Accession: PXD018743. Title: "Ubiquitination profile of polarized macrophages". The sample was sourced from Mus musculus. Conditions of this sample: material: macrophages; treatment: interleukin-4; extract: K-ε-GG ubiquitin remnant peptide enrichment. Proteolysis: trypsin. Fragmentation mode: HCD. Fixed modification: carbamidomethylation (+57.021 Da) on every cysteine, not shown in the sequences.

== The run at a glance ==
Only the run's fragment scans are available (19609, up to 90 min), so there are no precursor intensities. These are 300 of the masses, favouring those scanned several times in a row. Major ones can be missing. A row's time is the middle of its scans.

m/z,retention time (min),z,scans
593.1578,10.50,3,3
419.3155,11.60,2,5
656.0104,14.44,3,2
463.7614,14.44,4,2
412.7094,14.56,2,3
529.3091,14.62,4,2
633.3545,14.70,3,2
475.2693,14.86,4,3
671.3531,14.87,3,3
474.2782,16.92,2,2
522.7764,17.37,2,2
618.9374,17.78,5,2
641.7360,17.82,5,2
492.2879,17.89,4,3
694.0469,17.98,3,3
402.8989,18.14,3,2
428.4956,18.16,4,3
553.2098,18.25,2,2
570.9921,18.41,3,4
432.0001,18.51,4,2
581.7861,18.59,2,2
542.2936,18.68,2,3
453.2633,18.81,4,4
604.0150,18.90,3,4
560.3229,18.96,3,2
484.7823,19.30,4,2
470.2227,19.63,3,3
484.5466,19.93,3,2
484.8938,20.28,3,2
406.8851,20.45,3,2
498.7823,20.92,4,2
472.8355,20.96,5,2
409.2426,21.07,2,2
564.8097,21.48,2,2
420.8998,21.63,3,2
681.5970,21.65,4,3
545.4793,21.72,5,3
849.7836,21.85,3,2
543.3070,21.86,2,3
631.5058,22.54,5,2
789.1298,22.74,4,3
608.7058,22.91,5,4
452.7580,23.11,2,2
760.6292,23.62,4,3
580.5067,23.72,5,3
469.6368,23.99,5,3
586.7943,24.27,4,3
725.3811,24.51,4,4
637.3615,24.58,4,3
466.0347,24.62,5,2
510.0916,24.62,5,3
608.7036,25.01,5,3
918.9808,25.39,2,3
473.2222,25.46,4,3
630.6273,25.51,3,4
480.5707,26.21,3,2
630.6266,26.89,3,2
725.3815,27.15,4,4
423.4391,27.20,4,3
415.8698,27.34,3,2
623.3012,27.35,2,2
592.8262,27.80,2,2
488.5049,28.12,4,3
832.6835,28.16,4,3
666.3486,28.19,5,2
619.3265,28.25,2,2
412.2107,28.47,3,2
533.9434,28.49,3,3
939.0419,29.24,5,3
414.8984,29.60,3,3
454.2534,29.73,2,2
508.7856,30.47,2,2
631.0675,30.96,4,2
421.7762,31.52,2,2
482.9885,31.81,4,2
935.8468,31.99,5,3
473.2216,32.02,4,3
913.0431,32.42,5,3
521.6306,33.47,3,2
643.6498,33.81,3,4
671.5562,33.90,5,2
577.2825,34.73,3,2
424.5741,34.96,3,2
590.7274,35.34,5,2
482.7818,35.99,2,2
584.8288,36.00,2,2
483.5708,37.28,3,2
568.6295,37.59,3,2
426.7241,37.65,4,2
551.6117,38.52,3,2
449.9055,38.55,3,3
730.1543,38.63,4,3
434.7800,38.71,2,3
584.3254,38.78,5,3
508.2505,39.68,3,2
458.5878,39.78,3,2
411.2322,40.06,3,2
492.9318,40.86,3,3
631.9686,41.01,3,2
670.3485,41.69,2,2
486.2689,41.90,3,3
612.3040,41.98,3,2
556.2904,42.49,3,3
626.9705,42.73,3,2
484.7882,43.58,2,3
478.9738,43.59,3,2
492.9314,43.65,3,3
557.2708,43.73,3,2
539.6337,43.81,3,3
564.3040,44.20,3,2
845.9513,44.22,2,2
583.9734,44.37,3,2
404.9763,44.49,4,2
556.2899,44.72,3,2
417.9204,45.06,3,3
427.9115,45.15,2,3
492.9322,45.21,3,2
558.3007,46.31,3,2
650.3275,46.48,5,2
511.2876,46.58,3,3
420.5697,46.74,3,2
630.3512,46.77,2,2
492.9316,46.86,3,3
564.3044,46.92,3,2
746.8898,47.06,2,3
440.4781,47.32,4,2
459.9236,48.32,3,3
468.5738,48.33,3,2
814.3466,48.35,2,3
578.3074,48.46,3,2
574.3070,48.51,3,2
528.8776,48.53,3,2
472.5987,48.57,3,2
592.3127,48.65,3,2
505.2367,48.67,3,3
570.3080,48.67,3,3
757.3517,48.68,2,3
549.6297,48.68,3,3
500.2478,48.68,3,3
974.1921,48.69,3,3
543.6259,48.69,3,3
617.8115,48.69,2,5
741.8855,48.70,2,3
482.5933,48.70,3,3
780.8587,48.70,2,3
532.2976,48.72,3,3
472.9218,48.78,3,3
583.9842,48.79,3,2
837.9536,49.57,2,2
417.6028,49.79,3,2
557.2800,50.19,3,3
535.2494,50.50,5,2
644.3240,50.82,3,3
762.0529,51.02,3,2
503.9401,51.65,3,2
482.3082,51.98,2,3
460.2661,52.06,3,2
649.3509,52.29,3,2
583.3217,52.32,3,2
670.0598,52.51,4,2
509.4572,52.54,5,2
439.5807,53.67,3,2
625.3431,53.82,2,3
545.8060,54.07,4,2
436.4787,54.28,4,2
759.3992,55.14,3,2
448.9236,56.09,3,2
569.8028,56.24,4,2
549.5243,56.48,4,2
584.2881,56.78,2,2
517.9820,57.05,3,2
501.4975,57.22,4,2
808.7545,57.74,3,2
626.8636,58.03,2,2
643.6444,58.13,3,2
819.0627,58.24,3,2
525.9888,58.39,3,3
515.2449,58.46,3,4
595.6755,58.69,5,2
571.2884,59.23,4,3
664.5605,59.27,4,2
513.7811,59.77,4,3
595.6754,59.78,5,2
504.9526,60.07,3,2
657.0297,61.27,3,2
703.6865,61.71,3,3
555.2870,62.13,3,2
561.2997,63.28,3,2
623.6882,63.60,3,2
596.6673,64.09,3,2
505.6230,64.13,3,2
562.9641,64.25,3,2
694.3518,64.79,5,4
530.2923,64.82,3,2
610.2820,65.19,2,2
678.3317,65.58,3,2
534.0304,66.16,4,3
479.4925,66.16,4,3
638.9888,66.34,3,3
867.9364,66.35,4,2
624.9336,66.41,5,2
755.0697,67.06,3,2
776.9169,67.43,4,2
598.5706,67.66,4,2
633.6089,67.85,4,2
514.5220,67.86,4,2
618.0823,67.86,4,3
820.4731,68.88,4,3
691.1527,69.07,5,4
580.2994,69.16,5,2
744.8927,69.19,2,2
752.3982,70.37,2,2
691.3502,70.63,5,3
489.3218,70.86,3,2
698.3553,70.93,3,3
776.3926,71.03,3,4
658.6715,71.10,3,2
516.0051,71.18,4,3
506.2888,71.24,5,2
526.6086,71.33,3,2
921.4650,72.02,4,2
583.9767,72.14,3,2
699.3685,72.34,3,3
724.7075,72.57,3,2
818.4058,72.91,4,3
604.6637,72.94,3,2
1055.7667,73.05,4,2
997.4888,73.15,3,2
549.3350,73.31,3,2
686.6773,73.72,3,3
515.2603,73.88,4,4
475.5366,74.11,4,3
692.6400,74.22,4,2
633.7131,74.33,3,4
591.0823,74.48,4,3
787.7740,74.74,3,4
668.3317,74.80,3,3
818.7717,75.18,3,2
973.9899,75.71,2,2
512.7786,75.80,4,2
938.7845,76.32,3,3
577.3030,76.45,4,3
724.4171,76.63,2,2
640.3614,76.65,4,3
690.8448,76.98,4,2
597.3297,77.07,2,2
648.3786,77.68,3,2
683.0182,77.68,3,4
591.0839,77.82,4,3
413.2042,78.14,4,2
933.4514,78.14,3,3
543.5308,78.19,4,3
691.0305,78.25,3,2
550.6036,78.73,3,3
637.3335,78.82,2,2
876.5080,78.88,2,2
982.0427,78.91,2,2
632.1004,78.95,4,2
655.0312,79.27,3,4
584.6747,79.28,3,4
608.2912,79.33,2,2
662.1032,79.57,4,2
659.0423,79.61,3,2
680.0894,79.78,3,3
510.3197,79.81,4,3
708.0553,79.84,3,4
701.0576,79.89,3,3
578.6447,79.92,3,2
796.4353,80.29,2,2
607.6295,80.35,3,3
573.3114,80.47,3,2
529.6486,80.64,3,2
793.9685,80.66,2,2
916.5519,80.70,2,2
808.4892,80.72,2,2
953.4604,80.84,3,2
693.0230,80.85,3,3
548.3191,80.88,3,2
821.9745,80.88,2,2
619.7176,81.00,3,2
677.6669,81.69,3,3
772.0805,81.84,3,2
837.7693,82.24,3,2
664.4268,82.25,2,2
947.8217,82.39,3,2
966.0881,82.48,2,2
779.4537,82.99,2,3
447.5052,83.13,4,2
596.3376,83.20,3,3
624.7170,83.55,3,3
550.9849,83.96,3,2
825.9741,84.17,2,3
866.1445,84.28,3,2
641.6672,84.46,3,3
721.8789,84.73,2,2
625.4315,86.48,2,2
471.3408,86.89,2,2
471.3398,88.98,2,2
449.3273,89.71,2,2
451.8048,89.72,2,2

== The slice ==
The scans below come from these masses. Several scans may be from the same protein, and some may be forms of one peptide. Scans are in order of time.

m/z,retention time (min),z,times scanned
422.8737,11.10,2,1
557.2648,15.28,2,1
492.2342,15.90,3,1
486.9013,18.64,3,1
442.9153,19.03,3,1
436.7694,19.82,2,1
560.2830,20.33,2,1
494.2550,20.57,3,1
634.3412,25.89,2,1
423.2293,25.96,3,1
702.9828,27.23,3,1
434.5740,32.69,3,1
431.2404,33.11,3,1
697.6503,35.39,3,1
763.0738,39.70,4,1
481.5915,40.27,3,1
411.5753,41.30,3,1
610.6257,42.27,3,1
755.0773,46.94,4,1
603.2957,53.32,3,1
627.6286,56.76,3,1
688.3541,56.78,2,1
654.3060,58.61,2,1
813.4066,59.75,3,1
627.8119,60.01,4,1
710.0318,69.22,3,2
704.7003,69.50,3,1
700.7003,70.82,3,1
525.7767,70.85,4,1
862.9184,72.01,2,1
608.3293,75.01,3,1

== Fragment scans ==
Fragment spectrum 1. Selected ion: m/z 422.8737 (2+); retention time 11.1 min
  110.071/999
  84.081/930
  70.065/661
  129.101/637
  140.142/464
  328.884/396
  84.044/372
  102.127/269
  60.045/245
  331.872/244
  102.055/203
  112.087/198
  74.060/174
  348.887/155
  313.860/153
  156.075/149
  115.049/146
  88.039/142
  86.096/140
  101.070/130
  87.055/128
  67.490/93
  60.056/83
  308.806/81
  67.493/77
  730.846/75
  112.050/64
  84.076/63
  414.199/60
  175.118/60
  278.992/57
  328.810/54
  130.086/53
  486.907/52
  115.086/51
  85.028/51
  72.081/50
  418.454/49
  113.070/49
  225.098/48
Top hit: not identified

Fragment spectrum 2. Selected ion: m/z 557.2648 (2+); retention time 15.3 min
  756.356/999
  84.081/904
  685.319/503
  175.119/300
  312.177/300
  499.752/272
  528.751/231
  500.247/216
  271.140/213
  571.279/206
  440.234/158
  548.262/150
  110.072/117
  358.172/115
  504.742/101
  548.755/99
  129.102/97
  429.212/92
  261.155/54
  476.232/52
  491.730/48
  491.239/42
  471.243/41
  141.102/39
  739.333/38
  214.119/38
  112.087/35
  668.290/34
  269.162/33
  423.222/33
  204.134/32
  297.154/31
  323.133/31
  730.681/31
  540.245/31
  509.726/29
Top hit: DK(+114.04)ANMQHR (99%)
Source protein: Heterogeneous nuclear ribonucleoprotein H2 (Hnrnph2, P70333) (or a close relative)
What each peak is:
175.119,y1 +R
312.177,y2 +H
440.234,y3 +Q
571.279,y4 +M
685.319,y5 +N
756.356,y6 +A
499.752,y7^2 +K(+114.04)
358.172,b2 +DK(+114.04)
429.212,b3 +A
668.290,y5-NH3
739.333,y6-NH3
491.239,y7-NH3^2
548.262,parent-H2O^2
548.755,parent-NH3^2
110.072,H immonium
112.087,R-NH3 immonium

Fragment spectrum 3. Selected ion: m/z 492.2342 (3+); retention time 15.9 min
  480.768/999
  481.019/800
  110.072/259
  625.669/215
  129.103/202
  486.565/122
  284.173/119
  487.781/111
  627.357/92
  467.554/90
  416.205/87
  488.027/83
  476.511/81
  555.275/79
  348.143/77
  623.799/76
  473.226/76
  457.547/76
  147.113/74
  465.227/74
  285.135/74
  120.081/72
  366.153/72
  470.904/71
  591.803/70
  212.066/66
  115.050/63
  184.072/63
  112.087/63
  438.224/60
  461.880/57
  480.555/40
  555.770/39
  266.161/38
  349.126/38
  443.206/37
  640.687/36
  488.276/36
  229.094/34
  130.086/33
Top hit: NNHFSTM(+15.99)TK(+114.04)HK (99%)
Source protein: Ubiquitin carboxyl-terminal hydrolase MINDY-1 (Mindy1, Q76LS9)
What each peak is:
147.113,y1 +K
284.173,y2 +H
627.357,y4 +TK(+114.04)
438.224,y6^2 +TM(+15.99)
555.275,y8^2 +FS
623.799,y9^2 +H
416.205,y9^3
229.094,b2 +NN
366.153,b3 +H
129.103,y1-H2O
130.086,y1-NH3
266.161,y2-H2O
473.226,y7-NH3^2
591.803,y9-CH4SO^2
212.066,b2-NH3
348.143,b3-H2O
349.126,b3-NH3
470.904,parent-CH4SO^3
486.565,parent-NH3^3
110.072,H immonium
120.081,F immonium

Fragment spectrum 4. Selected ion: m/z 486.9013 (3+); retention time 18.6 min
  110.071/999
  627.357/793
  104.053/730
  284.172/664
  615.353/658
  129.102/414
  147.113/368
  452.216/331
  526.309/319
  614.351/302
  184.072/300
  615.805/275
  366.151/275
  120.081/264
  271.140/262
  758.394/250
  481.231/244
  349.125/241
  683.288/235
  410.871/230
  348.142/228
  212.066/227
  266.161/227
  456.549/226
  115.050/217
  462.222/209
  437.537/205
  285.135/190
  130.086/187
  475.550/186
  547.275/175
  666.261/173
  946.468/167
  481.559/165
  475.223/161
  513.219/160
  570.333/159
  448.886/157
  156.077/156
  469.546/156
Compared with scan 3, this peptide measures about 16.00 Da lighter. Shared peaks include scan 3's b3, y1, y2 and y4. Shifted by that mass, divided by the ion's charge: that scan's y8^2 to 547.275, y9^2 to 615.805, y9^3 to 410.871.
Top hit: NNHFSTMTK(+114.04)HK (99%)
Source protein: Ubiquitin carboxyl-terminal hydrolase MINDY-1 (Mindy1, Q76LS9)
What each peak is:
147.113,y1 +K
284.172,y2 +H
526.309,y3 +K(+114.04)
627.357,y4 +T
758.394,y5 +M
946.468,y7 +ST
547.275,y8^2 +F
615.805,y9^2 +H
410.871,y9^3
448.886,y10^3 +N
366.151,b3 +NNH
513.219,b4 +F
129.102,y1-H2O
130.086,y1-NH3
266.161,y2-H2O
212.066,b2-NH3
348.142,b3-H2O
349.125,b3-NH3
683.288,b6-H2O
285.135,internal-HF
104.053,M immonium
110.071,H immonium
120.081,F immonium

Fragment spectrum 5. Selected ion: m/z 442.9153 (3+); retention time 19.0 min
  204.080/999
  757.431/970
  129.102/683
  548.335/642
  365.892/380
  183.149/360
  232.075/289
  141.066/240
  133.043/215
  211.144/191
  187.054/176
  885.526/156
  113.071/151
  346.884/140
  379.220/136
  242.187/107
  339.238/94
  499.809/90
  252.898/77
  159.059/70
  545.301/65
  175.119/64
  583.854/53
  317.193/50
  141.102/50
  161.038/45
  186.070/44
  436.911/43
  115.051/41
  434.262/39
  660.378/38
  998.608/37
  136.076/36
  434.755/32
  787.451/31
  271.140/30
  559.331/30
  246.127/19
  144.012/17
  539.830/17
Top hit: CAPLKPTK(+114.04)AAR (99%)
Source protein: Insulin-like growth factor 1 (Igf1, P05017)
What each peak is:
175.119,y1 +R
317.193,y3 +AA
559.331,y4 +K(+114.04)
660.378,y5 +T
757.431,y6 +P
379.220,y6^2
885.526,y7 +K
998.608,y8 +L
499.809,y8^2
548.335,y9^2 +P
365.892,y9^3
583.854,y10^2 +A
232.075,b2 +CA
434.262,y7-H2O^2
434.755,y7-NH3^2
133.043,a1
204.080,a2
436.911,parent-H2O^3
183.149,internal-PL-CO
211.144,internal-PL
242.187,internal-LK
339.238,internal-PLK

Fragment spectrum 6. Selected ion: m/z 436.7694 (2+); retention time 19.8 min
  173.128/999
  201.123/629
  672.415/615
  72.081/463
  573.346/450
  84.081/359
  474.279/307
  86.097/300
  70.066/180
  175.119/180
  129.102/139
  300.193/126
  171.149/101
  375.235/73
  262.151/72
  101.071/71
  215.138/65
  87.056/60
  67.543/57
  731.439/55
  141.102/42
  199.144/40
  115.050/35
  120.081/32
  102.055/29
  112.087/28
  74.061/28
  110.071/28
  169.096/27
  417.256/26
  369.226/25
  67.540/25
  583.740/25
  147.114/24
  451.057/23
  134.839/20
Top hit: TVVVGK(+114.04)R (99%)
Source protein: Folliculin-interacting protein 1 (Fnip1, Q68FD7)
What each peak is:
175.119,y1 +R
417.256,y2 +K(+114.04)
474.279,y3 +G
573.346,y4 +V
672.415,y5 +V
201.123,b2 +TV
300.193,b3 +V
74.061,a1
173.128,a2
171.149,internal-VV-CO
199.144,internal-VV
72.081,V immonium
112.087,R-NH3 immonium

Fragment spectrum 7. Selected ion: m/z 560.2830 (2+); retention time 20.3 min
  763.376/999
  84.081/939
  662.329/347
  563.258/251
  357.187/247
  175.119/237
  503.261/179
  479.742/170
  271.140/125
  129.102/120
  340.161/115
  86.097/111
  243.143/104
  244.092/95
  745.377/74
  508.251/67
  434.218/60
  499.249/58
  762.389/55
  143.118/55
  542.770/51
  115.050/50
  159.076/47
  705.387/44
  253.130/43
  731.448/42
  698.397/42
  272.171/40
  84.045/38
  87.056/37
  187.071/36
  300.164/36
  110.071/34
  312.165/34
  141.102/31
Top hit: NK(+114.04)TVECVR (99%)
Source protein: Catechol O-methyltransferase domain-containing protein 1 (Comtd1, Q8BIG7)
What each peak is:
175.119,y1 +R
434.218,y3 +CV
563.258,y4 +E
662.329,y5 +V
763.376,y6 +T
503.261,y7^2 +K(+114.04)
357.187,b2 +NK(+114.04)
340.161,b2-NH3
87.056,a1
84.045,E-H2O immonium

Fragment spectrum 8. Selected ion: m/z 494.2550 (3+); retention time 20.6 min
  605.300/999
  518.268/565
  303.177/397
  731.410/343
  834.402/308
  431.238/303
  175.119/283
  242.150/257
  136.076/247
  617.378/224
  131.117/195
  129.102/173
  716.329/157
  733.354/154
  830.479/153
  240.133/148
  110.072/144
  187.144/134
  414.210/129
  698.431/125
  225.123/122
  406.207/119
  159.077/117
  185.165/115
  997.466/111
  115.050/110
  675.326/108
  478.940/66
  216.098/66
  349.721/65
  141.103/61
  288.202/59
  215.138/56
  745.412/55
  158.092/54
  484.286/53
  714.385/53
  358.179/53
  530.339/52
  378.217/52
Top hit: IQK(+114.04)YTQSSQGAR (99%)
Source protein: CASP8 and FADD-like apoptosis regulator (Cflar, O35732)
What each peak is:
175.119,y1 +R
303.177,y3 +GA
431.238,y4 +Q
518.268,y5 +S
605.300,y6 +S
733.354,y7 +Q
834.402,y8 +T
997.466,y9 +Y
242.150,b2 +IQ
484.286,b3 +K(+114.04)
158.092,y1-NH3
414.210,y4-NH3
716.329,y7-NH3
358.179,y7-H2O^2
675.326,y11-H2O^2
225.123,b2-NH3
216.098,internal-QS
406.207,internal-K(+114.04)Y
136.076,Y immonium

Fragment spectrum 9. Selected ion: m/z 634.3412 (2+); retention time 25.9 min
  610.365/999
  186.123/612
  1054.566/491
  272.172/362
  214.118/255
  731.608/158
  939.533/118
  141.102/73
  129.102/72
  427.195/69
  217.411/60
Top hit: NVDSK(+114.04)PLQPR (90%)
Source protein: CASP8 and FADD-like apoptosis regulator (Cflar, O35732)
What each peak is:
272.172,y2 +PR
610.365,y5 +PLQ
939.533,y7 +SK(+114.04)
1054.566,y8 +D
214.118,b2 +NV
186.123,a2

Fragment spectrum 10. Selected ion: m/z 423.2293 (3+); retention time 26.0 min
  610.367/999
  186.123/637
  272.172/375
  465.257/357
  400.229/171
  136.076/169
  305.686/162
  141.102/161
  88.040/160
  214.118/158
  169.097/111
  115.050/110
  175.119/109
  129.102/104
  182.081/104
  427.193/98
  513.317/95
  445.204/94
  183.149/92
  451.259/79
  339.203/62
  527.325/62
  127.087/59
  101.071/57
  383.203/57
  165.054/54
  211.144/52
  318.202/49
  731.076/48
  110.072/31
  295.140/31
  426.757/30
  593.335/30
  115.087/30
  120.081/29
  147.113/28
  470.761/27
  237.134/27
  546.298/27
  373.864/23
Same neutral mass as scan 9, in a different charge state and at about the same time. Recurring here: scan 9's b2, y2 and y5.
Top hit: NVDSK(+114.04)PLQPR (99%)
Source protein: CASP8 and FADD-like apoptosis regulator (Cflar, O35732)
What each peak is:
175.119,y1 +R
272.172,y2 +P
400.229,y3 +Q
513.317,y4 +L
610.367,y5 +P
305.686,y5^2
426.757,y6^2 +K(+114.04)
214.118,b2 +NV
383.203,y3-NH3
593.335,y5-NH3
186.123,a2
183.149,internal-PL-CO
211.144,internal-PL
339.203,internal-PLQ
427.193,internal-DSK(+114.04)-H2O
445.204,internal-DSK(+114.04)
88.040,D immonium
101.071,Q immonium

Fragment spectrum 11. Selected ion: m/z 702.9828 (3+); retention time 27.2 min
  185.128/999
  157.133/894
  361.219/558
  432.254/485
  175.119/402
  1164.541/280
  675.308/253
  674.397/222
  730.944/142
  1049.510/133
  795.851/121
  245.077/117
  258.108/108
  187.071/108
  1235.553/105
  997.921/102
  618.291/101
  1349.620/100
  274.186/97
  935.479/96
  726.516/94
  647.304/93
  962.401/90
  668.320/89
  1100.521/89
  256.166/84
Top hit: LAADEEENADNNM(+15.99)K(+114.04)ASVR (99%)
Source protein: Transferrin receptor protein 1 (Tfrc, Q62351)
What each peak is:
175.119,y1 +R
274.186,y2 +V
361.219,y3 +S
432.254,y4 +A
674.397,y5 +K(+114.04)
935.479,y7 +NM(+15.99)
1049.510,y8 +N
1164.541,y9 +D
618.291,y10^2 +A
1349.620,y11 +N
675.308,y11^2
185.128,b2 +LA
256.166,b3 +A
795.851,y13-NH3^2
157.133,a2
187.071,internal-AD
245.077,internal-DE
258.108,internal-AAD

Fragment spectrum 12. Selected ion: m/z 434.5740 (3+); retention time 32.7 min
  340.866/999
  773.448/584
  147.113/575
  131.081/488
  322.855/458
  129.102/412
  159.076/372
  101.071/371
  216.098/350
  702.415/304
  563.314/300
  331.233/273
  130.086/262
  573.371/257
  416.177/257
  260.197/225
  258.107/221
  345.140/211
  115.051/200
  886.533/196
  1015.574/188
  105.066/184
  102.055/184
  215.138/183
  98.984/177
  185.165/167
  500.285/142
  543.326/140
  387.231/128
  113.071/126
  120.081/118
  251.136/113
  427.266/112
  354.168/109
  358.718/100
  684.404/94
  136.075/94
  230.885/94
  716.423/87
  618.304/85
Top hit: ASQEIAEK(+114.04)ALK (99%)
Source protein: Heterogeneous nuclear ribonucleoprotein H2 (Hnrnph2, P70333) (or a close relative)
What each peak is:
147.113,y1 +K
260.197,y2 +L
331.233,y3 +A
573.371,y4 +K(+114.04)
702.415,y5 +E
773.448,y6 +A
387.231,y6^2
886.533,y7 +I
1015.574,y8 +E
159.076,b2 +AS
416.177,b4 +QE
129.102,y1-H2O
130.086,y1-NH3
684.404,y5-H2O
563.314,y9-H2O^2
131.081,a2
216.098,internal-SQ
258.107,internal-QE
345.140,internal-SQE
427.266,internal-K(+114.04)AL
101.071,Q immonium
102.055,E immonium

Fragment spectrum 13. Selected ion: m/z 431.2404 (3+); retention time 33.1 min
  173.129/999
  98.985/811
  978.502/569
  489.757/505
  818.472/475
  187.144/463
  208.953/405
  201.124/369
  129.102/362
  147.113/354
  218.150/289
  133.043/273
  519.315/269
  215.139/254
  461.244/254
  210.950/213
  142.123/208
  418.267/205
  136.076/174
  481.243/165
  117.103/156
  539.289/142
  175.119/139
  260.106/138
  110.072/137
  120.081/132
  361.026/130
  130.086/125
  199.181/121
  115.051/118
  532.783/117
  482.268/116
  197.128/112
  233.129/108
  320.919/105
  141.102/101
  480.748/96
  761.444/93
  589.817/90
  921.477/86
Top hit: ITVCGK(+114.04)TSLAK (99%)
Source protein: BTB/POZ domain-containing protein KCTD12 (Kctd12, Q6WVG3)
What each peak is:
147.113,y1 +K
218.150,y2 +A
418.267,y4 +SL
519.315,y5 +T
761.444,y6 +K(+114.04)
818.472,y7 +G
978.502,y8 +C
489.757,y8^2
539.289,y9^2 +V
589.817,y10^2 +T
215.139,b2 +IT
481.243,b8^2
129.102,y1-H2O
130.086,y1-NH3
201.124,y2-NH3
480.748,y8-H2O^2
197.128,b2-H2O
187.144,a2
260.106,internal-VC
133.043,C(cam) immonium

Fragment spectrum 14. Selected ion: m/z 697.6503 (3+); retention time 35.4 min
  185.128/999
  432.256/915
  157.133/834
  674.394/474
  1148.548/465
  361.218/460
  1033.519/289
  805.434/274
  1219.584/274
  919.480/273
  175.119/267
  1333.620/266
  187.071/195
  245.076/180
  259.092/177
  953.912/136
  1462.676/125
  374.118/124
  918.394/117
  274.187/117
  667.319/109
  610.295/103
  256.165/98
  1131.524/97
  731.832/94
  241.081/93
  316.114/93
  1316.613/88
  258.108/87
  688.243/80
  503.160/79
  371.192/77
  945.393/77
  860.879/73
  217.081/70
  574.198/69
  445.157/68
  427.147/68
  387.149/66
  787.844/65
Against scan 11, this peptide measures about 16.00 Da lighter. Recurring here: scan 11's b2, b3, y1, y2, y3, y4 and y5. Shifted by that mass, divided by the ion's charge: that scan's y7 to 919.480, y8 to 1033.519, y9 to 1148.548, y10^2 to 610.295, y11 to 1333.620.
Top hit: LAADEEENADNNMK(+114.04)ASVR (99%)
Source protein: Transferrin receptor protein 1 (Tfrc, Q62351)
What each peak is:
175.119,y1 +R
274.187,y2 +V
361.218,y3 +S
432.256,y4 +A
674.394,y5 +K(+114.04)
805.434,y6 +M
919.480,y7 +N
1033.519,y8 +N
1148.548,y9 +D
1219.584,y10 +A
610.295,y10^2
1333.620,y11 +N
667.319,y11^2
1462.676,y12 +E
731.832,y12^2
860.879,y14^2 +EE
918.394,y15^2 +D
953.912,y16^2 +A
185.128,b2 +LA
256.165,b3 +A
371.192,b4 +D
1131.524,y9-NH3
787.844,y13-NH3^2
945.393,y16-NH3^2
157.133,a2
187.071,internal-AD
217.081,internal-DE-CO
241.081,internal-EE-H2O
245.076,internal-DE
258.108,internal-AAD
259.092,internal-EE
316.114,internal-ADE
374.118,internal-DEE
387.149,internal-AADE
445.157,internal-ADEE
503.160,internal-DEEE

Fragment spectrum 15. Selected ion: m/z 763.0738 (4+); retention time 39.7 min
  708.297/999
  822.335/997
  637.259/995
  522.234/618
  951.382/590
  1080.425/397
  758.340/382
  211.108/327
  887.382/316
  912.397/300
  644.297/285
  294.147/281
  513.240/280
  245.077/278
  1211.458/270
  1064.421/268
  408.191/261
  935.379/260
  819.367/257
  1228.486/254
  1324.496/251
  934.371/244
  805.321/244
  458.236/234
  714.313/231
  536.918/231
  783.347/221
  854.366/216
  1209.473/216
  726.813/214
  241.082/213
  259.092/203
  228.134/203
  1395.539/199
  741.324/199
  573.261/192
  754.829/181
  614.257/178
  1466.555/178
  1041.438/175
Top hit: QVDGDNSHVEM(+15.99)K(+114.04)LAADEEENADNNM(+15.99)K (99%)
Source protein: Transferrin receptor protein 1 (Tfrc, Q62351)
What each peak is:
294.147,y2 +M(+15.99)K
408.191,y3 +N
522.234,y4 +N
637.259,y5 +D
708.297,y6 +A
822.335,y7 +N
951.382,y8 +E
1080.425,y9 +E
1209.473,y10 +E
1324.496,y11 +D
1395.539,y12 +A
1466.555,y13 +A
228.134,b2 +QV
1228.486,b11
458.236,y4-CH4SO
573.261,y5-CH4SO
644.297,y6-CH4SO
758.340,y7-CH4SO
805.321,y7-NH3
887.382,y8-CH4SO
211.108,b2-NH3
935.379,b9-NH3
1064.421,b10-NH3
1211.458,b11-NH3
726.813,b12-H2O^2
783.347,b13-H2O^2
819.367,b14-NH3^2
912.397,b16-NH3^2
1041.438,b18-NH3^2
241.082,internal-EE-H2O
245.077,internal-DE
259.092,internal-EE

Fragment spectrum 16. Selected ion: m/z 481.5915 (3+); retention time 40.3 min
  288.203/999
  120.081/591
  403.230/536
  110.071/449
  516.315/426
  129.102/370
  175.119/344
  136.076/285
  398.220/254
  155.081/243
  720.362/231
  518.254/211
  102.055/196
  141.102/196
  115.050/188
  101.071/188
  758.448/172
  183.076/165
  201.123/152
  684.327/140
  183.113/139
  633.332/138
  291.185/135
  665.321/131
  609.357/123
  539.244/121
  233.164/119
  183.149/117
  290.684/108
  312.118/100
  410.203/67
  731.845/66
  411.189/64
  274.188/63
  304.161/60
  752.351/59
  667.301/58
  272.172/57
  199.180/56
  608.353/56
Top hit: QAEVEQK(+114.04)IDLR (98%)
Source protein: Catechol O-methyltransferase domain-containing protein 1 (Comtd1, Q8BIG7)
What each peak is:
175.119,y1 +R
288.203,y2 +L
403.230,y3 +D
516.315,y4 +I
758.448,y5 +K(+114.04)
183.076,b2-NH3
312.118,b3-NH3
410.203,b4-H2O
411.189,b4-NH3
539.244,b5-H2O
667.301,b6-H2O
101.071,a1
102.055,E immonium

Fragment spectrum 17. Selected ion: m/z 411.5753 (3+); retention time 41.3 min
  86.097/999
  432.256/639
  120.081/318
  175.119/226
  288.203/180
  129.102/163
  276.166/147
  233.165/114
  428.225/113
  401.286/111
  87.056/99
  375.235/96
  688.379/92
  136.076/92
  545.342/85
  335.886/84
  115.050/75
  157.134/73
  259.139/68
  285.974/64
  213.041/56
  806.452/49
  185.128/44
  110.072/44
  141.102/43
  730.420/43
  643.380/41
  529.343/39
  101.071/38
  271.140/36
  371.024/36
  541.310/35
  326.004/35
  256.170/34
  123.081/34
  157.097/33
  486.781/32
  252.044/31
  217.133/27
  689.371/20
Top hit: FLK(+114.04)GGALGVTR (99%)
Source protein: Oxidative stress induced growth inhibitor family member 2 (Osgin2, Q3TEE9)
What each peak is:
175.119,y1 +R
276.166,y2 +T
375.235,y3 +V
432.256,y4 +G
545.342,y5 +L
730.420,y8 +GGA
486.781,y9^2 +K(+114.04)
688.379,b6
259.139,y2-NH3
233.165,a2
87.056,internal-GG-CO
115.050,internal-GG
129.102,internal-GV-CO
157.097,internal-GV
157.134,internal-AL-CO
185.128,internal-AL
428.225,internal-K(+114.04)GGA
86.097,L/I immonium
120.081,F immonium

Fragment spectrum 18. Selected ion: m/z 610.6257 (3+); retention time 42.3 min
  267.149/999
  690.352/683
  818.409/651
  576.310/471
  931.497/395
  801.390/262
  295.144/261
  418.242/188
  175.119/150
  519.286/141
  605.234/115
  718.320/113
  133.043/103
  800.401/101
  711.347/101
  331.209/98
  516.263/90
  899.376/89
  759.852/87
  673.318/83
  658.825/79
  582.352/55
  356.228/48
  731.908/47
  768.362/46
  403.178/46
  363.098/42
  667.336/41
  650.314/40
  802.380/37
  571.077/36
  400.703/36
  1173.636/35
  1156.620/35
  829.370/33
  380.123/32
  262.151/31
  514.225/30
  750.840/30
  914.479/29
Top hit: FFSDCK(+114.04)IQNGTSGVR (99%)
Source protein: Heterogeneous nuclear ribonucleoprotein H2 (Hnrnph2, P70333)
What each peak is:
175.119,y1 +R
331.209,y3 +GV
418.242,y4 +S
519.286,y5 +T
576.310,y6 +G
690.352,y7 +N
818.409,y8 +Q
931.497,y9 +I
1173.636,y10 +K(+114.04)
667.336,y11^2 +C
768.362,y13^2 +SD
295.144,b2 +FF
899.376,b6
673.318,y7-NH3
800.401,y8-H2O
801.390,y8-NH3
400.703,y8-H2O^2
914.479,y9-NH3
1156.620,y10-NH3
658.825,y11-NH3^2
759.852,y13-NH3^2
267.149,a2
356.228,internal-K(+114.04)I
363.098,internal-SDC
403.178,internal-CK(+114.04)
516.263,internal-CK(+114.04)I
605.234,internal-SDCK(+114.04)
133.043,C(cam) immonium

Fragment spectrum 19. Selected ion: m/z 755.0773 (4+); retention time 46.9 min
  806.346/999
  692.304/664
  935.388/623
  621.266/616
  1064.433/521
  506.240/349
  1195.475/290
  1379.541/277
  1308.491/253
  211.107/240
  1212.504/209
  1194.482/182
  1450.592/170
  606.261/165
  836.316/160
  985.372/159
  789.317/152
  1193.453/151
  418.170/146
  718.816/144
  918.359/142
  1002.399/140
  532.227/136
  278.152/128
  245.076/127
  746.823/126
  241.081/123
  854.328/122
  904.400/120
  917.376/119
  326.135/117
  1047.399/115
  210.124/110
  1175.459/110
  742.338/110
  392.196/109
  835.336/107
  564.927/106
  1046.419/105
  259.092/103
Top hit: QVDGDNSHVEMK(+114.04)LAADEEENADNNMK (99%)
Source protein: Transferrin receptor protein 1 (Tfrc, Q62351)
What each peak is:
278.152,y2 +MK
392.196,y3 +N
506.240,y4 +N
621.266,y5 +D
692.304,y6 +A
806.346,y7 +N
935.388,y8 +E
1064.433,y9 +E
1308.491,y11 +DE
1379.541,y12 +A
1450.592,y13 +A
1212.504,b11
789.317,y7-NH3
917.376,y8-H2O
918.359,y8-NH3
1046.419,y9-H2O
1047.399,y9-NH3
1175.459,y10-H2O
210.124,b2-H2O
211.107,b2-NH3
326.135,b3-NH3
835.336,b8-H2O
836.316,b8-NH3
418.170,b8-H2O^2
532.227,b10-H2O^2
1194.482,b11-H2O
1195.475,b11-NH3
718.816,b12-H2O^2
904.400,b16-NH3^2
241.081,internal-EE-H2O
245.076,internal-DE
259.092,internal-EE

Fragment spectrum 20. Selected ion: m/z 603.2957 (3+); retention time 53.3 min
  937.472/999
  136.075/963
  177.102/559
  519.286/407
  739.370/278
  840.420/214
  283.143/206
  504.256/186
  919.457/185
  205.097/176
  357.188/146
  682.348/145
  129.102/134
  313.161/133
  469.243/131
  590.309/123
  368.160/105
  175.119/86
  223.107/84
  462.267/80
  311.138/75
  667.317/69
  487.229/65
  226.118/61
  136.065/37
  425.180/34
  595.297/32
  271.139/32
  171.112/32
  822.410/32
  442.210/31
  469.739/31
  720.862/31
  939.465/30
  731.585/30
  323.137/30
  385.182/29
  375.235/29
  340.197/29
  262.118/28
Top hit: GFYFNK(+114.04)PTGYGSSIR (99%)
Source protein: Insulin-like growth factor 1 (Igf1, P05017)
What each peak is:
175.119,y1 +R
375.235,y3 +SI
462.267,y4 +S
519.286,y5 +G
682.348,y6 +Y
739.370,y7 +G
840.420,y8 +T
937.472,y9 +P
469.243,y9^2
590.309,y10^2 +K(+114.04)
720.862,y12^2 +FN
205.097,b2 +GF
368.160,b3 +Y
822.410,y8-H2O
919.457,y9-H2O
177.102,a2
262.118,internal-FN
283.143,internal-FY-CO
311.138,internal-FY
340.197,internal-K(+114.04)P
357.188,internal-NK(+114.04)
425.180,internal-YFN
504.256,internal-FNK(+114.04)
667.317,internal-YFNK(+114.04)
136.075,Y immonium

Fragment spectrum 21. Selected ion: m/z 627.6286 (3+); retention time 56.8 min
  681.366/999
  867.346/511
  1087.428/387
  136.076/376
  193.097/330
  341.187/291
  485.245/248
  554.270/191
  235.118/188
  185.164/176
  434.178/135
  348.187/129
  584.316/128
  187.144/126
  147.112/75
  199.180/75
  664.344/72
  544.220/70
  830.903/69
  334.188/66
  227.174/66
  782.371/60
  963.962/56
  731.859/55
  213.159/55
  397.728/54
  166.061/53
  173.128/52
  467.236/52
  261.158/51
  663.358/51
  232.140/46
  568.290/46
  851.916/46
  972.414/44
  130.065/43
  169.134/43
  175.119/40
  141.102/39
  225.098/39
Top hit: unidentified

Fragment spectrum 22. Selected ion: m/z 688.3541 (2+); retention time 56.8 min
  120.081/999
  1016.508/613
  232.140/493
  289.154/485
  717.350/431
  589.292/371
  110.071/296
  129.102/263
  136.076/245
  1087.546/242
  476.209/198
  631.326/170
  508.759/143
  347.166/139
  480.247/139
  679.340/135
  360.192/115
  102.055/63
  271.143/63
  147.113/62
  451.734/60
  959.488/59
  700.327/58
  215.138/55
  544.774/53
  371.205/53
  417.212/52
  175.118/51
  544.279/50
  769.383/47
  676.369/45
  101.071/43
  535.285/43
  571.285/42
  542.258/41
Top hit: unassigned

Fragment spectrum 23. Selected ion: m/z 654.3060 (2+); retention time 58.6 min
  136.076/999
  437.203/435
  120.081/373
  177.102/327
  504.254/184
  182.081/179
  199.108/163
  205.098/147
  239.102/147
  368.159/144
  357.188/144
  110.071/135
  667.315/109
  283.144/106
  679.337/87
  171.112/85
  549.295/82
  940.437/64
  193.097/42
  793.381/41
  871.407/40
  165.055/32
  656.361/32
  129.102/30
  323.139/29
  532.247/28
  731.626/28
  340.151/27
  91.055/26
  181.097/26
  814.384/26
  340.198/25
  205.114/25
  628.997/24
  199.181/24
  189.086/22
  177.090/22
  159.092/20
Relative to scan 20, this peptide measures about 500.27 Da lighter. The peaks in common include scan 20's b2 and b3. Shifted by that mass: scan 20's y6 to 182.081 (y1 here), y7 to 239.102 (y2 here), y8 to 340.151 (y3 here), y9 to 437.203 (y4 here).
Top hit: GFYFNK(+114.04)PTGY (99%)
Source protein: Insulin-like growth factor 1 (Igf1, P05017)
What each peak is:
182.081,y1 +Y
239.102,y2 +G
340.151,y3 +T
437.203,y4 +P
679.337,y5 +K(+114.04)
793.381,y6 +N
205.098,b2 +GF
368.159,b3 +Y
871.407,b6 +FNK(+114.04)
177.102,a2
171.112,internal-PT-CO
181.097,internal-PT-H2O
199.108,internal-PT
340.198,internal-K(+114.04)P
357.188,internal-NK(+114.04)
504.254,internal-FNK(+114.04)
667.315,internal-YFNK(+114.04)
120.081,F immonium
136.076,Y immonium

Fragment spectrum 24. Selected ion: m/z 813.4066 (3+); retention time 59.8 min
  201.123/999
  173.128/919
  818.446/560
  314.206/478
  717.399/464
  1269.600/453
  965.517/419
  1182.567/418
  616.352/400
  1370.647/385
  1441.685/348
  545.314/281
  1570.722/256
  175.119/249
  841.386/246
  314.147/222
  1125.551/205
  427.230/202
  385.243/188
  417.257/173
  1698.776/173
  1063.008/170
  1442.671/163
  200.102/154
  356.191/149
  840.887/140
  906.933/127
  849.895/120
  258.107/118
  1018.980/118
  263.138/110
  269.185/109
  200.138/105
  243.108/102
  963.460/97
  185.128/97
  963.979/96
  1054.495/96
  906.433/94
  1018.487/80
Top hit: SLIAQNIQEATSGCFTTAQK(+114.04)R (99%)
Source protein: Regulator of G-protein signaling 2 (Rgs2, O08849)
What each peak is:
175.119,y1 +R
417.257,y2 +K(+114.04)
545.314,y3 +Q
616.352,y4 +A
717.399,y5 +T
818.446,y6 +T
965.517,y7 +F
1125.551,y8 +C
1182.567,y9 +G
1269.600,y10 +S
1370.647,y11 +T
1441.685,y12 +A
1570.722,y13 +E
1698.776,y14 +Q
849.895,y14^2
906.433,y15^2 +I
963.460,y16^2 +N
1063.008,y18^2 +AQ
201.123,b2 +SL
314.206,b3 +I
385.243,b4 +A
840.887,y14-H2O^2
841.386,y14-NH3^2
1018.487,y17-H2O^2
1018.980,y17-NH3^2
1054.495,y18-NH3^2
173.128,a2
185.128,internal-IA
200.102,internal-AQ
243.108,internal-QN
258.107,internal-QE
314.147,internal-AQN
356.191,internal-QNI
427.230,internal-IAQN
906.933,y15^2 M+1

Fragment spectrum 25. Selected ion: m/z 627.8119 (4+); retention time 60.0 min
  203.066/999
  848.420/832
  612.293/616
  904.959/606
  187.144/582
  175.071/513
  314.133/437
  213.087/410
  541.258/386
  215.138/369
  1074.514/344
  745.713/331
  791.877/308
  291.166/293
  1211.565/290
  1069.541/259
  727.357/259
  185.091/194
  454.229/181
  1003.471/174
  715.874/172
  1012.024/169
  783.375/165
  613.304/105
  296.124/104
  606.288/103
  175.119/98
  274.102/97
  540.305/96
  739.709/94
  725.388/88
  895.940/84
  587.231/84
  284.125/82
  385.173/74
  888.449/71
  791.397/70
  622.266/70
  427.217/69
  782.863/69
Top hit: SDAPDTLLLEK(+114.04)HADYIASYGSK (99%)
Source protein: Geranylgeranyl transferase type-2 subunit beta (Rabggtb, P53612)
What each peak is:
291.166,y3 +GSK
454.229,y4 +Y
541.258,y5 +S
612.293,y6 +A
725.388,y7 +I
888.449,y8 +Y
1003.471,y9 +D
1074.514,y10 +A
1211.565,y11 +H
606.288,y11^2
727.357,y12^2 +K(+114.04)
791.877,y13^2 +E
848.420,y14^2 +L
904.959,y15^2 +L
1012.024,y17^2 +TL
1069.541,y18^2 +D
745.713,y19^3 +P
203.066,b2 +SD
274.102,b3 +A
587.231,b6 +PDT
175.071,a2
185.091,internal-PD-CO
187.144,internal-TL-CO
213.087,internal-PD
215.138,internal-TL
284.125,internal-DAP
296.124,internal-PDT-H2O
314.133,internal-PDT
385.173,internal-APDT
427.217,internal-PDTL
540.305,internal-PDTLL

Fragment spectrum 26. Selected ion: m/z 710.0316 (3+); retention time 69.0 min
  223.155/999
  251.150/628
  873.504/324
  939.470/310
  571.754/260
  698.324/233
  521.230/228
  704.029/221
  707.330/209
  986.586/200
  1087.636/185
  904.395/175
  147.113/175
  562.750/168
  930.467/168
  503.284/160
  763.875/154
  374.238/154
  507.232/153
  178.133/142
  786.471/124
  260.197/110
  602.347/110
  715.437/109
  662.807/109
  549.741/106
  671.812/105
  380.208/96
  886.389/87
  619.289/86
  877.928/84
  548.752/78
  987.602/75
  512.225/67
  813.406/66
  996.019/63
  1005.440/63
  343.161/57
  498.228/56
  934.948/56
Top hit: HIFW(+31.99)GSGSHTLSALVENLK (80%)
Source protein: Transferrin receptor protein 1 (Tfrc, Q62351), if the peptide is right
What each peak is:
147.113,y1 +K
260.197,y2 +L
374.238,y3 +N
503.284,y4 +E
602.347,y5 +V
715.437,y6 +L
786.471,y7 +A
873.504,y8 +S
986.586,y9 +L
1087.636,y10 +T
939.470,y17^2
996.019,y18^2 +I
251.150,b2 +HI
904.395,b8
521.230,b9^2 +H
571.754,b10^2 +T
671.812,b12^2 +LS
707.330,b13^2 +A
763.875,b14^2 +L
813.406,b15^2 +V
877.928,b16^2 +E
934.948,b17^2 +N
930.467,y17-H2O^2
380.208,b3-H2O
886.389,b8-H2O
512.225,b9-H2O^2
562.750,b10-H2O^2
619.289,b11-H2O^2
662.807,b12-H2O^2
698.324,b13-H2O^2
223.155,a2
704.029,parent-H2O^3
343.161,internal-VEN

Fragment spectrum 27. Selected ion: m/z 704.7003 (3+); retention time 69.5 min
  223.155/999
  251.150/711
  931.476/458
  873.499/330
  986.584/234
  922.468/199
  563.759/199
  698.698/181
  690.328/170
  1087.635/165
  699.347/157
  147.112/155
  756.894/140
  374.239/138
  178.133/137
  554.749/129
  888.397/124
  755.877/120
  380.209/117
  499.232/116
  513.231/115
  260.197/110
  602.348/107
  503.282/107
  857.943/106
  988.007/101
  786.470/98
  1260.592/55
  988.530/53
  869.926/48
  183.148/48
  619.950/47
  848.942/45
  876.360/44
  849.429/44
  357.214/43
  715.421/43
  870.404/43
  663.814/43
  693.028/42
Top hit: HIFW(+15.99)GSGSHTLSALVENLK (90%)
Source protein: Transferrin receptor protein 1 (Tfrc, Q62351)
What each peak is:
147.112,y1 +K
260.197,y2 +L
374.239,y3 +N
503.282,y4 +E
602.348,y5 +V
786.470,y7 +AL
873.499,y8 +S
986.584,y9 +L
1087.635,y10 +T
756.894,y15^2
857.943,y16^2 +W(+15.99)
931.476,y17^2 +F
988.007,y18^2 +I
251.150,b2 +HI
888.397,b8
513.231,b9^2 +H
563.759,b10^2 +T
663.814,b12^2 +LS
755.877,b14^2 +AL
869.926,b16^2 +VE
357.214,y3-NH3
848.942,y16-H2O^2
849.429,y16-NH3^2
922.468,y17-H2O^2
380.209,b3-H2O
554.749,b10-H2O^2
690.328,b13-H2O^2
223.155,a2
698.698,parent-H2O^3

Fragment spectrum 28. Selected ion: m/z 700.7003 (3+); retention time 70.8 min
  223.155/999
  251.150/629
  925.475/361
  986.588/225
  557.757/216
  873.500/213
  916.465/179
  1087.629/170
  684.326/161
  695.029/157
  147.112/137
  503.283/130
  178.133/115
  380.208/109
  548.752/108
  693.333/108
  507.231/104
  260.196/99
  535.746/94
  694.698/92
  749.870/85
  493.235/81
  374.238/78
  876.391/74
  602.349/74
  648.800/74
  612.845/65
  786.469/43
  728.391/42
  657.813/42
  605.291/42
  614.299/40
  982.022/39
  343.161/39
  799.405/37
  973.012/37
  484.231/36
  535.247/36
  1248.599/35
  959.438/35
Relative to scan 27, this peptide measures about 12.00 Da lighter. Shared peaks include that scan's y2, y3, y4, y5, y7, y8, y9 and y10. Moved by the same mass, divided by the ion's charge: that scan's b8 to 876.391, b9^2 to 507.231, b10^2 to 557.757, b12^2 to 657.813, b14^2 to 749.870.
Top hit: HIFW(+3.99)GSGSHTLSALVENLK (85%)
Source protein: Transferrin receptor protein 1 (Tfrc, Q62351)
What each peak is:
147.112,y1 +K
260.196,y2 +L
374.238,y3 +N
503.283,y4 +E
602.349,y5 +V
786.469,y7 +AL
873.500,y8 +S
986.588,y9 +L
1087.629,y10 +T
612.845,y11^2 +H
728.391,y14^2 +SGS
925.475,y17^2 +FW(+3.99)G
982.022,y18^2 +I
251.150,b2 +HI
876.391,b8
507.231,b9^2 +H
557.757,b10^2 +T
614.299,b11^2 +L
657.813,b12^2 +S
693.333,b13^2 +A
749.870,b14^2 +L
799.405,b15^2 +V
916.465,y17-H2O^2
973.012,y18-H2O^2
380.208,b3-H2O
548.752,b10-H2O^2
605.291,b11-H2O^2
648.800,b12-H2O^2
684.326,b13-H2O^2
223.155,a2
694.698,parent-H2O^3
695.029,parent-NH3^3
343.161,internal-VEN

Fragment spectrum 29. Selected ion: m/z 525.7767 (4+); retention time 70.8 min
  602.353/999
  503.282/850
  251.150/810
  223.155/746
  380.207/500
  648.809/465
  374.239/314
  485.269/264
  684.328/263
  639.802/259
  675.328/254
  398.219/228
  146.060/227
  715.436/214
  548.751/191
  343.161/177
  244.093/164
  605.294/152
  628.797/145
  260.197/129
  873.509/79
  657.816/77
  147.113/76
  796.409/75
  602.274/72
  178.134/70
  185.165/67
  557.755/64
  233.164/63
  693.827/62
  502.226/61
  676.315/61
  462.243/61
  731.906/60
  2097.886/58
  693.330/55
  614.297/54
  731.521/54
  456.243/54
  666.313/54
The same neutral mass as scan 28, in a different charge state and at about the same time. Shared peaks include scan 28's b12^2, b13^2, y1, y2, y3, y4, y5 and y8.
Top hit: HIFW(+3.99)GSGSHTLSALVENLK (80%)
Source protein: Transferrin receptor protein 1 (Tfrc, Q62351), if the peptide is right
What each peak is:
147.113,y1 +K
260.197,y2 +L
374.239,y3 +N
503.282,y4 +E
602.353,y5 +V
715.436,y6 +L
873.509,y8 +SA
251.150,b2 +HI
398.219,b3 +F
557.755,b10^2
614.297,b11^2 +L
657.816,b12^2 +S
693.330,b13^2 +A
485.269,y4-H2O
380.207,b3-H2O
548.751,b10-H2O^2
605.294,b11-H2O^2
648.809,b12-H2O^2
684.328,b13-H2O^2
223.155,a2
244.093,internal-EN
343.161,internal-VEN
456.243,internal-LVEN
693.827,b13^2 M+1

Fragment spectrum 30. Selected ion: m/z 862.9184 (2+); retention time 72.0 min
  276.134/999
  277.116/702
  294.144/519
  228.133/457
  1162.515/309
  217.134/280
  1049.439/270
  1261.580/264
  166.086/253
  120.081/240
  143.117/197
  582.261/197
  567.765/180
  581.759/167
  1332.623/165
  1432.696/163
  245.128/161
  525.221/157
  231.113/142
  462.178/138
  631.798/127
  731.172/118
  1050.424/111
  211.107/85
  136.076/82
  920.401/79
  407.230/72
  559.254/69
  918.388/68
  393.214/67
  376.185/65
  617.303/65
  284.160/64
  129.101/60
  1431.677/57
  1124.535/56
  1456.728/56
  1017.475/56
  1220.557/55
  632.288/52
Top hit: GLPFGCSK(+114.04)EEIVQF (90%)
Source protein: Heterogeneous nuclear ribonucleoprotein H2 (Hnrnph2, P70333) (or a close relative)
What each peak is:
166.086,y1 +F
294.144,y2 +Q
393.214,y3 +V
632.288,b6
1332.623,b11
1431.677,b12 +V
276.134,y2-H2O
277.116,y2-NH3
376.185,y3-NH3
143.117,a2
462.178,internal-PFGC
120.081,F immonium

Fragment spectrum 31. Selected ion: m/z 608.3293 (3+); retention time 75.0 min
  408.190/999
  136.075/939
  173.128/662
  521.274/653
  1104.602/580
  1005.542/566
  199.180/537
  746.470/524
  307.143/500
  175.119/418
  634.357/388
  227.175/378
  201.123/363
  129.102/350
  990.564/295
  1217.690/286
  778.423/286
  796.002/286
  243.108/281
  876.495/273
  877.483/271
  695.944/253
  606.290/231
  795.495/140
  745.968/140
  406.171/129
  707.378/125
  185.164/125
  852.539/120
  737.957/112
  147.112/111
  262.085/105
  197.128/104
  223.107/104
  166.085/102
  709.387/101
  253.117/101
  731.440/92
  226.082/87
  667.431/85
Top hit: LSYNQLVEK(+114.04)IITCK (99%)
Source protein: Ubiquitin carboxyl-terminal hydrolase MINDY-1 (Mindy1, Q76LS9)
What each peak is:
147.112,y1 +K
307.143,y2 +C
408.190,y3 +T
521.274,y4 +I
634.357,y5 +I
876.495,y6 +K(+114.04)
1005.542,y7 +E
1104.602,y8 +V
1217.690,y9 +L
201.123,b2 +LS
606.290,b5 +YNQ
129.102,y1-H2O
173.128,a2
199.180,internal-II-CO
227.175,internal-II
243.108,internal-NQ
262.085,internal-TC
406.171,internal-YNQ
136.075,Y immonium

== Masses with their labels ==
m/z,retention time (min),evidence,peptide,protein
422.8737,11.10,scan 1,unknown,-
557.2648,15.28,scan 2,DK(+114.04)ANMQHR,Hnrnph2 (or a close relative)
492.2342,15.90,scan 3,NNHFSTM(+15.99)TK(+114.04)HK,Mindy1
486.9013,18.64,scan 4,NNHFSTMTK(+114.04)HK,Mindy1
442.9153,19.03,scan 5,CAPLKPTK(+114.04)AAR,Igf1
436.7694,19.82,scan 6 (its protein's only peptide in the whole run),TVVVGK(+114.04)R,Fnip1 (rests on one peptide)
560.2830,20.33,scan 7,NK(+114.04)TVECVR,Comtd1
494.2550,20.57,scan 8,IQK(+114.04)YTQSSQGAR,Cflar
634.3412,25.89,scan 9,NVDSK(+114.04)PLQPR,Cflar
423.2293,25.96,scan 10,NVDSK(+114.04)PLQPR,Cflar
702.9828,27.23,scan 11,LAADEEENADNNM(+15.99)K(+114.04)ASVR,Tfrc
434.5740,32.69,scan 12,ASQEIAEK(+114.04)ALK,Hnrnph2 (or a close relative)
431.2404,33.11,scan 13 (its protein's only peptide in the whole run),ITVCGK(+114.04)TSLAK,Kctd12 (rests on one peptide)
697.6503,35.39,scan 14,LAADEEENADNNMK(+114.04)ASVR,Tfrc
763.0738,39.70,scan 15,QVDGDNSHVEM(+15.99)K(+114.04)LAADEEENADNNM(+15.99)K,Tfrc
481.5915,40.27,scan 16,QAEVEQK(+114.04)IDLR,Comtd1
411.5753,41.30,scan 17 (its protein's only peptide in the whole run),FLK(+114.04)GGALGVTR,Osgin2 (rests on one peptide)
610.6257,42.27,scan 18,FFSDCK(+114.04)IQNGTSGVR,Hnrnph2
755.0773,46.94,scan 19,QVDGDNSHVEMK(+114.04)LAADEEENADNNMK,Tfrc
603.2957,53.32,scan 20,GFYFNK(+114.04)PTGYGSSIR,Igf1
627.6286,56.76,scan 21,unknown,-
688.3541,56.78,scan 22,unknown,-
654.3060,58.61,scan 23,GFYFNK(+114.04)PTGY,Igf1
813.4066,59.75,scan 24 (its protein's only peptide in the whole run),SLIAQNIQEATSGCFTTAQK(+114.04)R,Rgs2 (rests on one peptide)
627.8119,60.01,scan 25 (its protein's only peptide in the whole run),SDAPDTLLLEK(+114.04)HADYIASYGSK,Rabggtb (rests on one peptide)
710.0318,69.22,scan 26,HIFW(+31.99)GSGSHTLSALVENLK (uncertain),"Tfrc, if the peptide is right"
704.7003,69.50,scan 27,HIFW(+15.99)GSGSHTLSALVENLK,Tfrc
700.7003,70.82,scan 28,HIFW(+3.99)GSGSHTLSALVENLK,Tfrc
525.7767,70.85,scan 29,HIFW(+3.99)GSGSHTLSALVENLK (uncertain),"Tfrc, if the peptide is right"
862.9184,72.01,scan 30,GLPFGCSK(+114.04)EEIVQF,Hnrnph2 (or a close relative)
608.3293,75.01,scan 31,LSYNQLVEK(+114.04)IITCK,Mindy1

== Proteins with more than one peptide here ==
- Scans 2, 12, 18 and 30: 4 peptides of Heterogeneous nuclear ribonucleoprotein H2 (Hnrnph2, P70333). These scans cover residues 30-44, 117-130, 160-170 and 348-355 of its 449 residues. 3 of the peptides could also come from a close relative.
- Scans 3, 4 and 31: 2 peptides of Ubiquitin carboxyl-terminal hydrolase MINDY-1 (Mindy1, Q76LS9). These scans cover residues 256-269 and 317-327 of its 468 residues.
- Scans 5, 20 and 23: 3 peptides of Insulin-like growth factor 1 (Igf1, P05017). These scans cover residues 70-84 and 109-119 of its 153 residues.
- Scans 7 and 16: 2 peptides of Catechol O-methyltransferase domain-containing protein 1 (Comtd1, Q8BIG7). These scans cover residues 149-159 and 226-233 of its 262 residues.
- Scans 8, 9 and 10: 2 peptides of CASP8 and FADD-like apoptosis regulator (Cflar, O35732). These scans cover residues 173-184 and 383-392 of its 481 residues.
- Scans 11, 14, 15, 19, 27 and 28: 3 peptides of Transferrin receptor protein 1 (Tfrc, Q62351). These scans cover residues 28-57 and 702-720 of its 763 residues. Scans 26 and 29 may belong here too.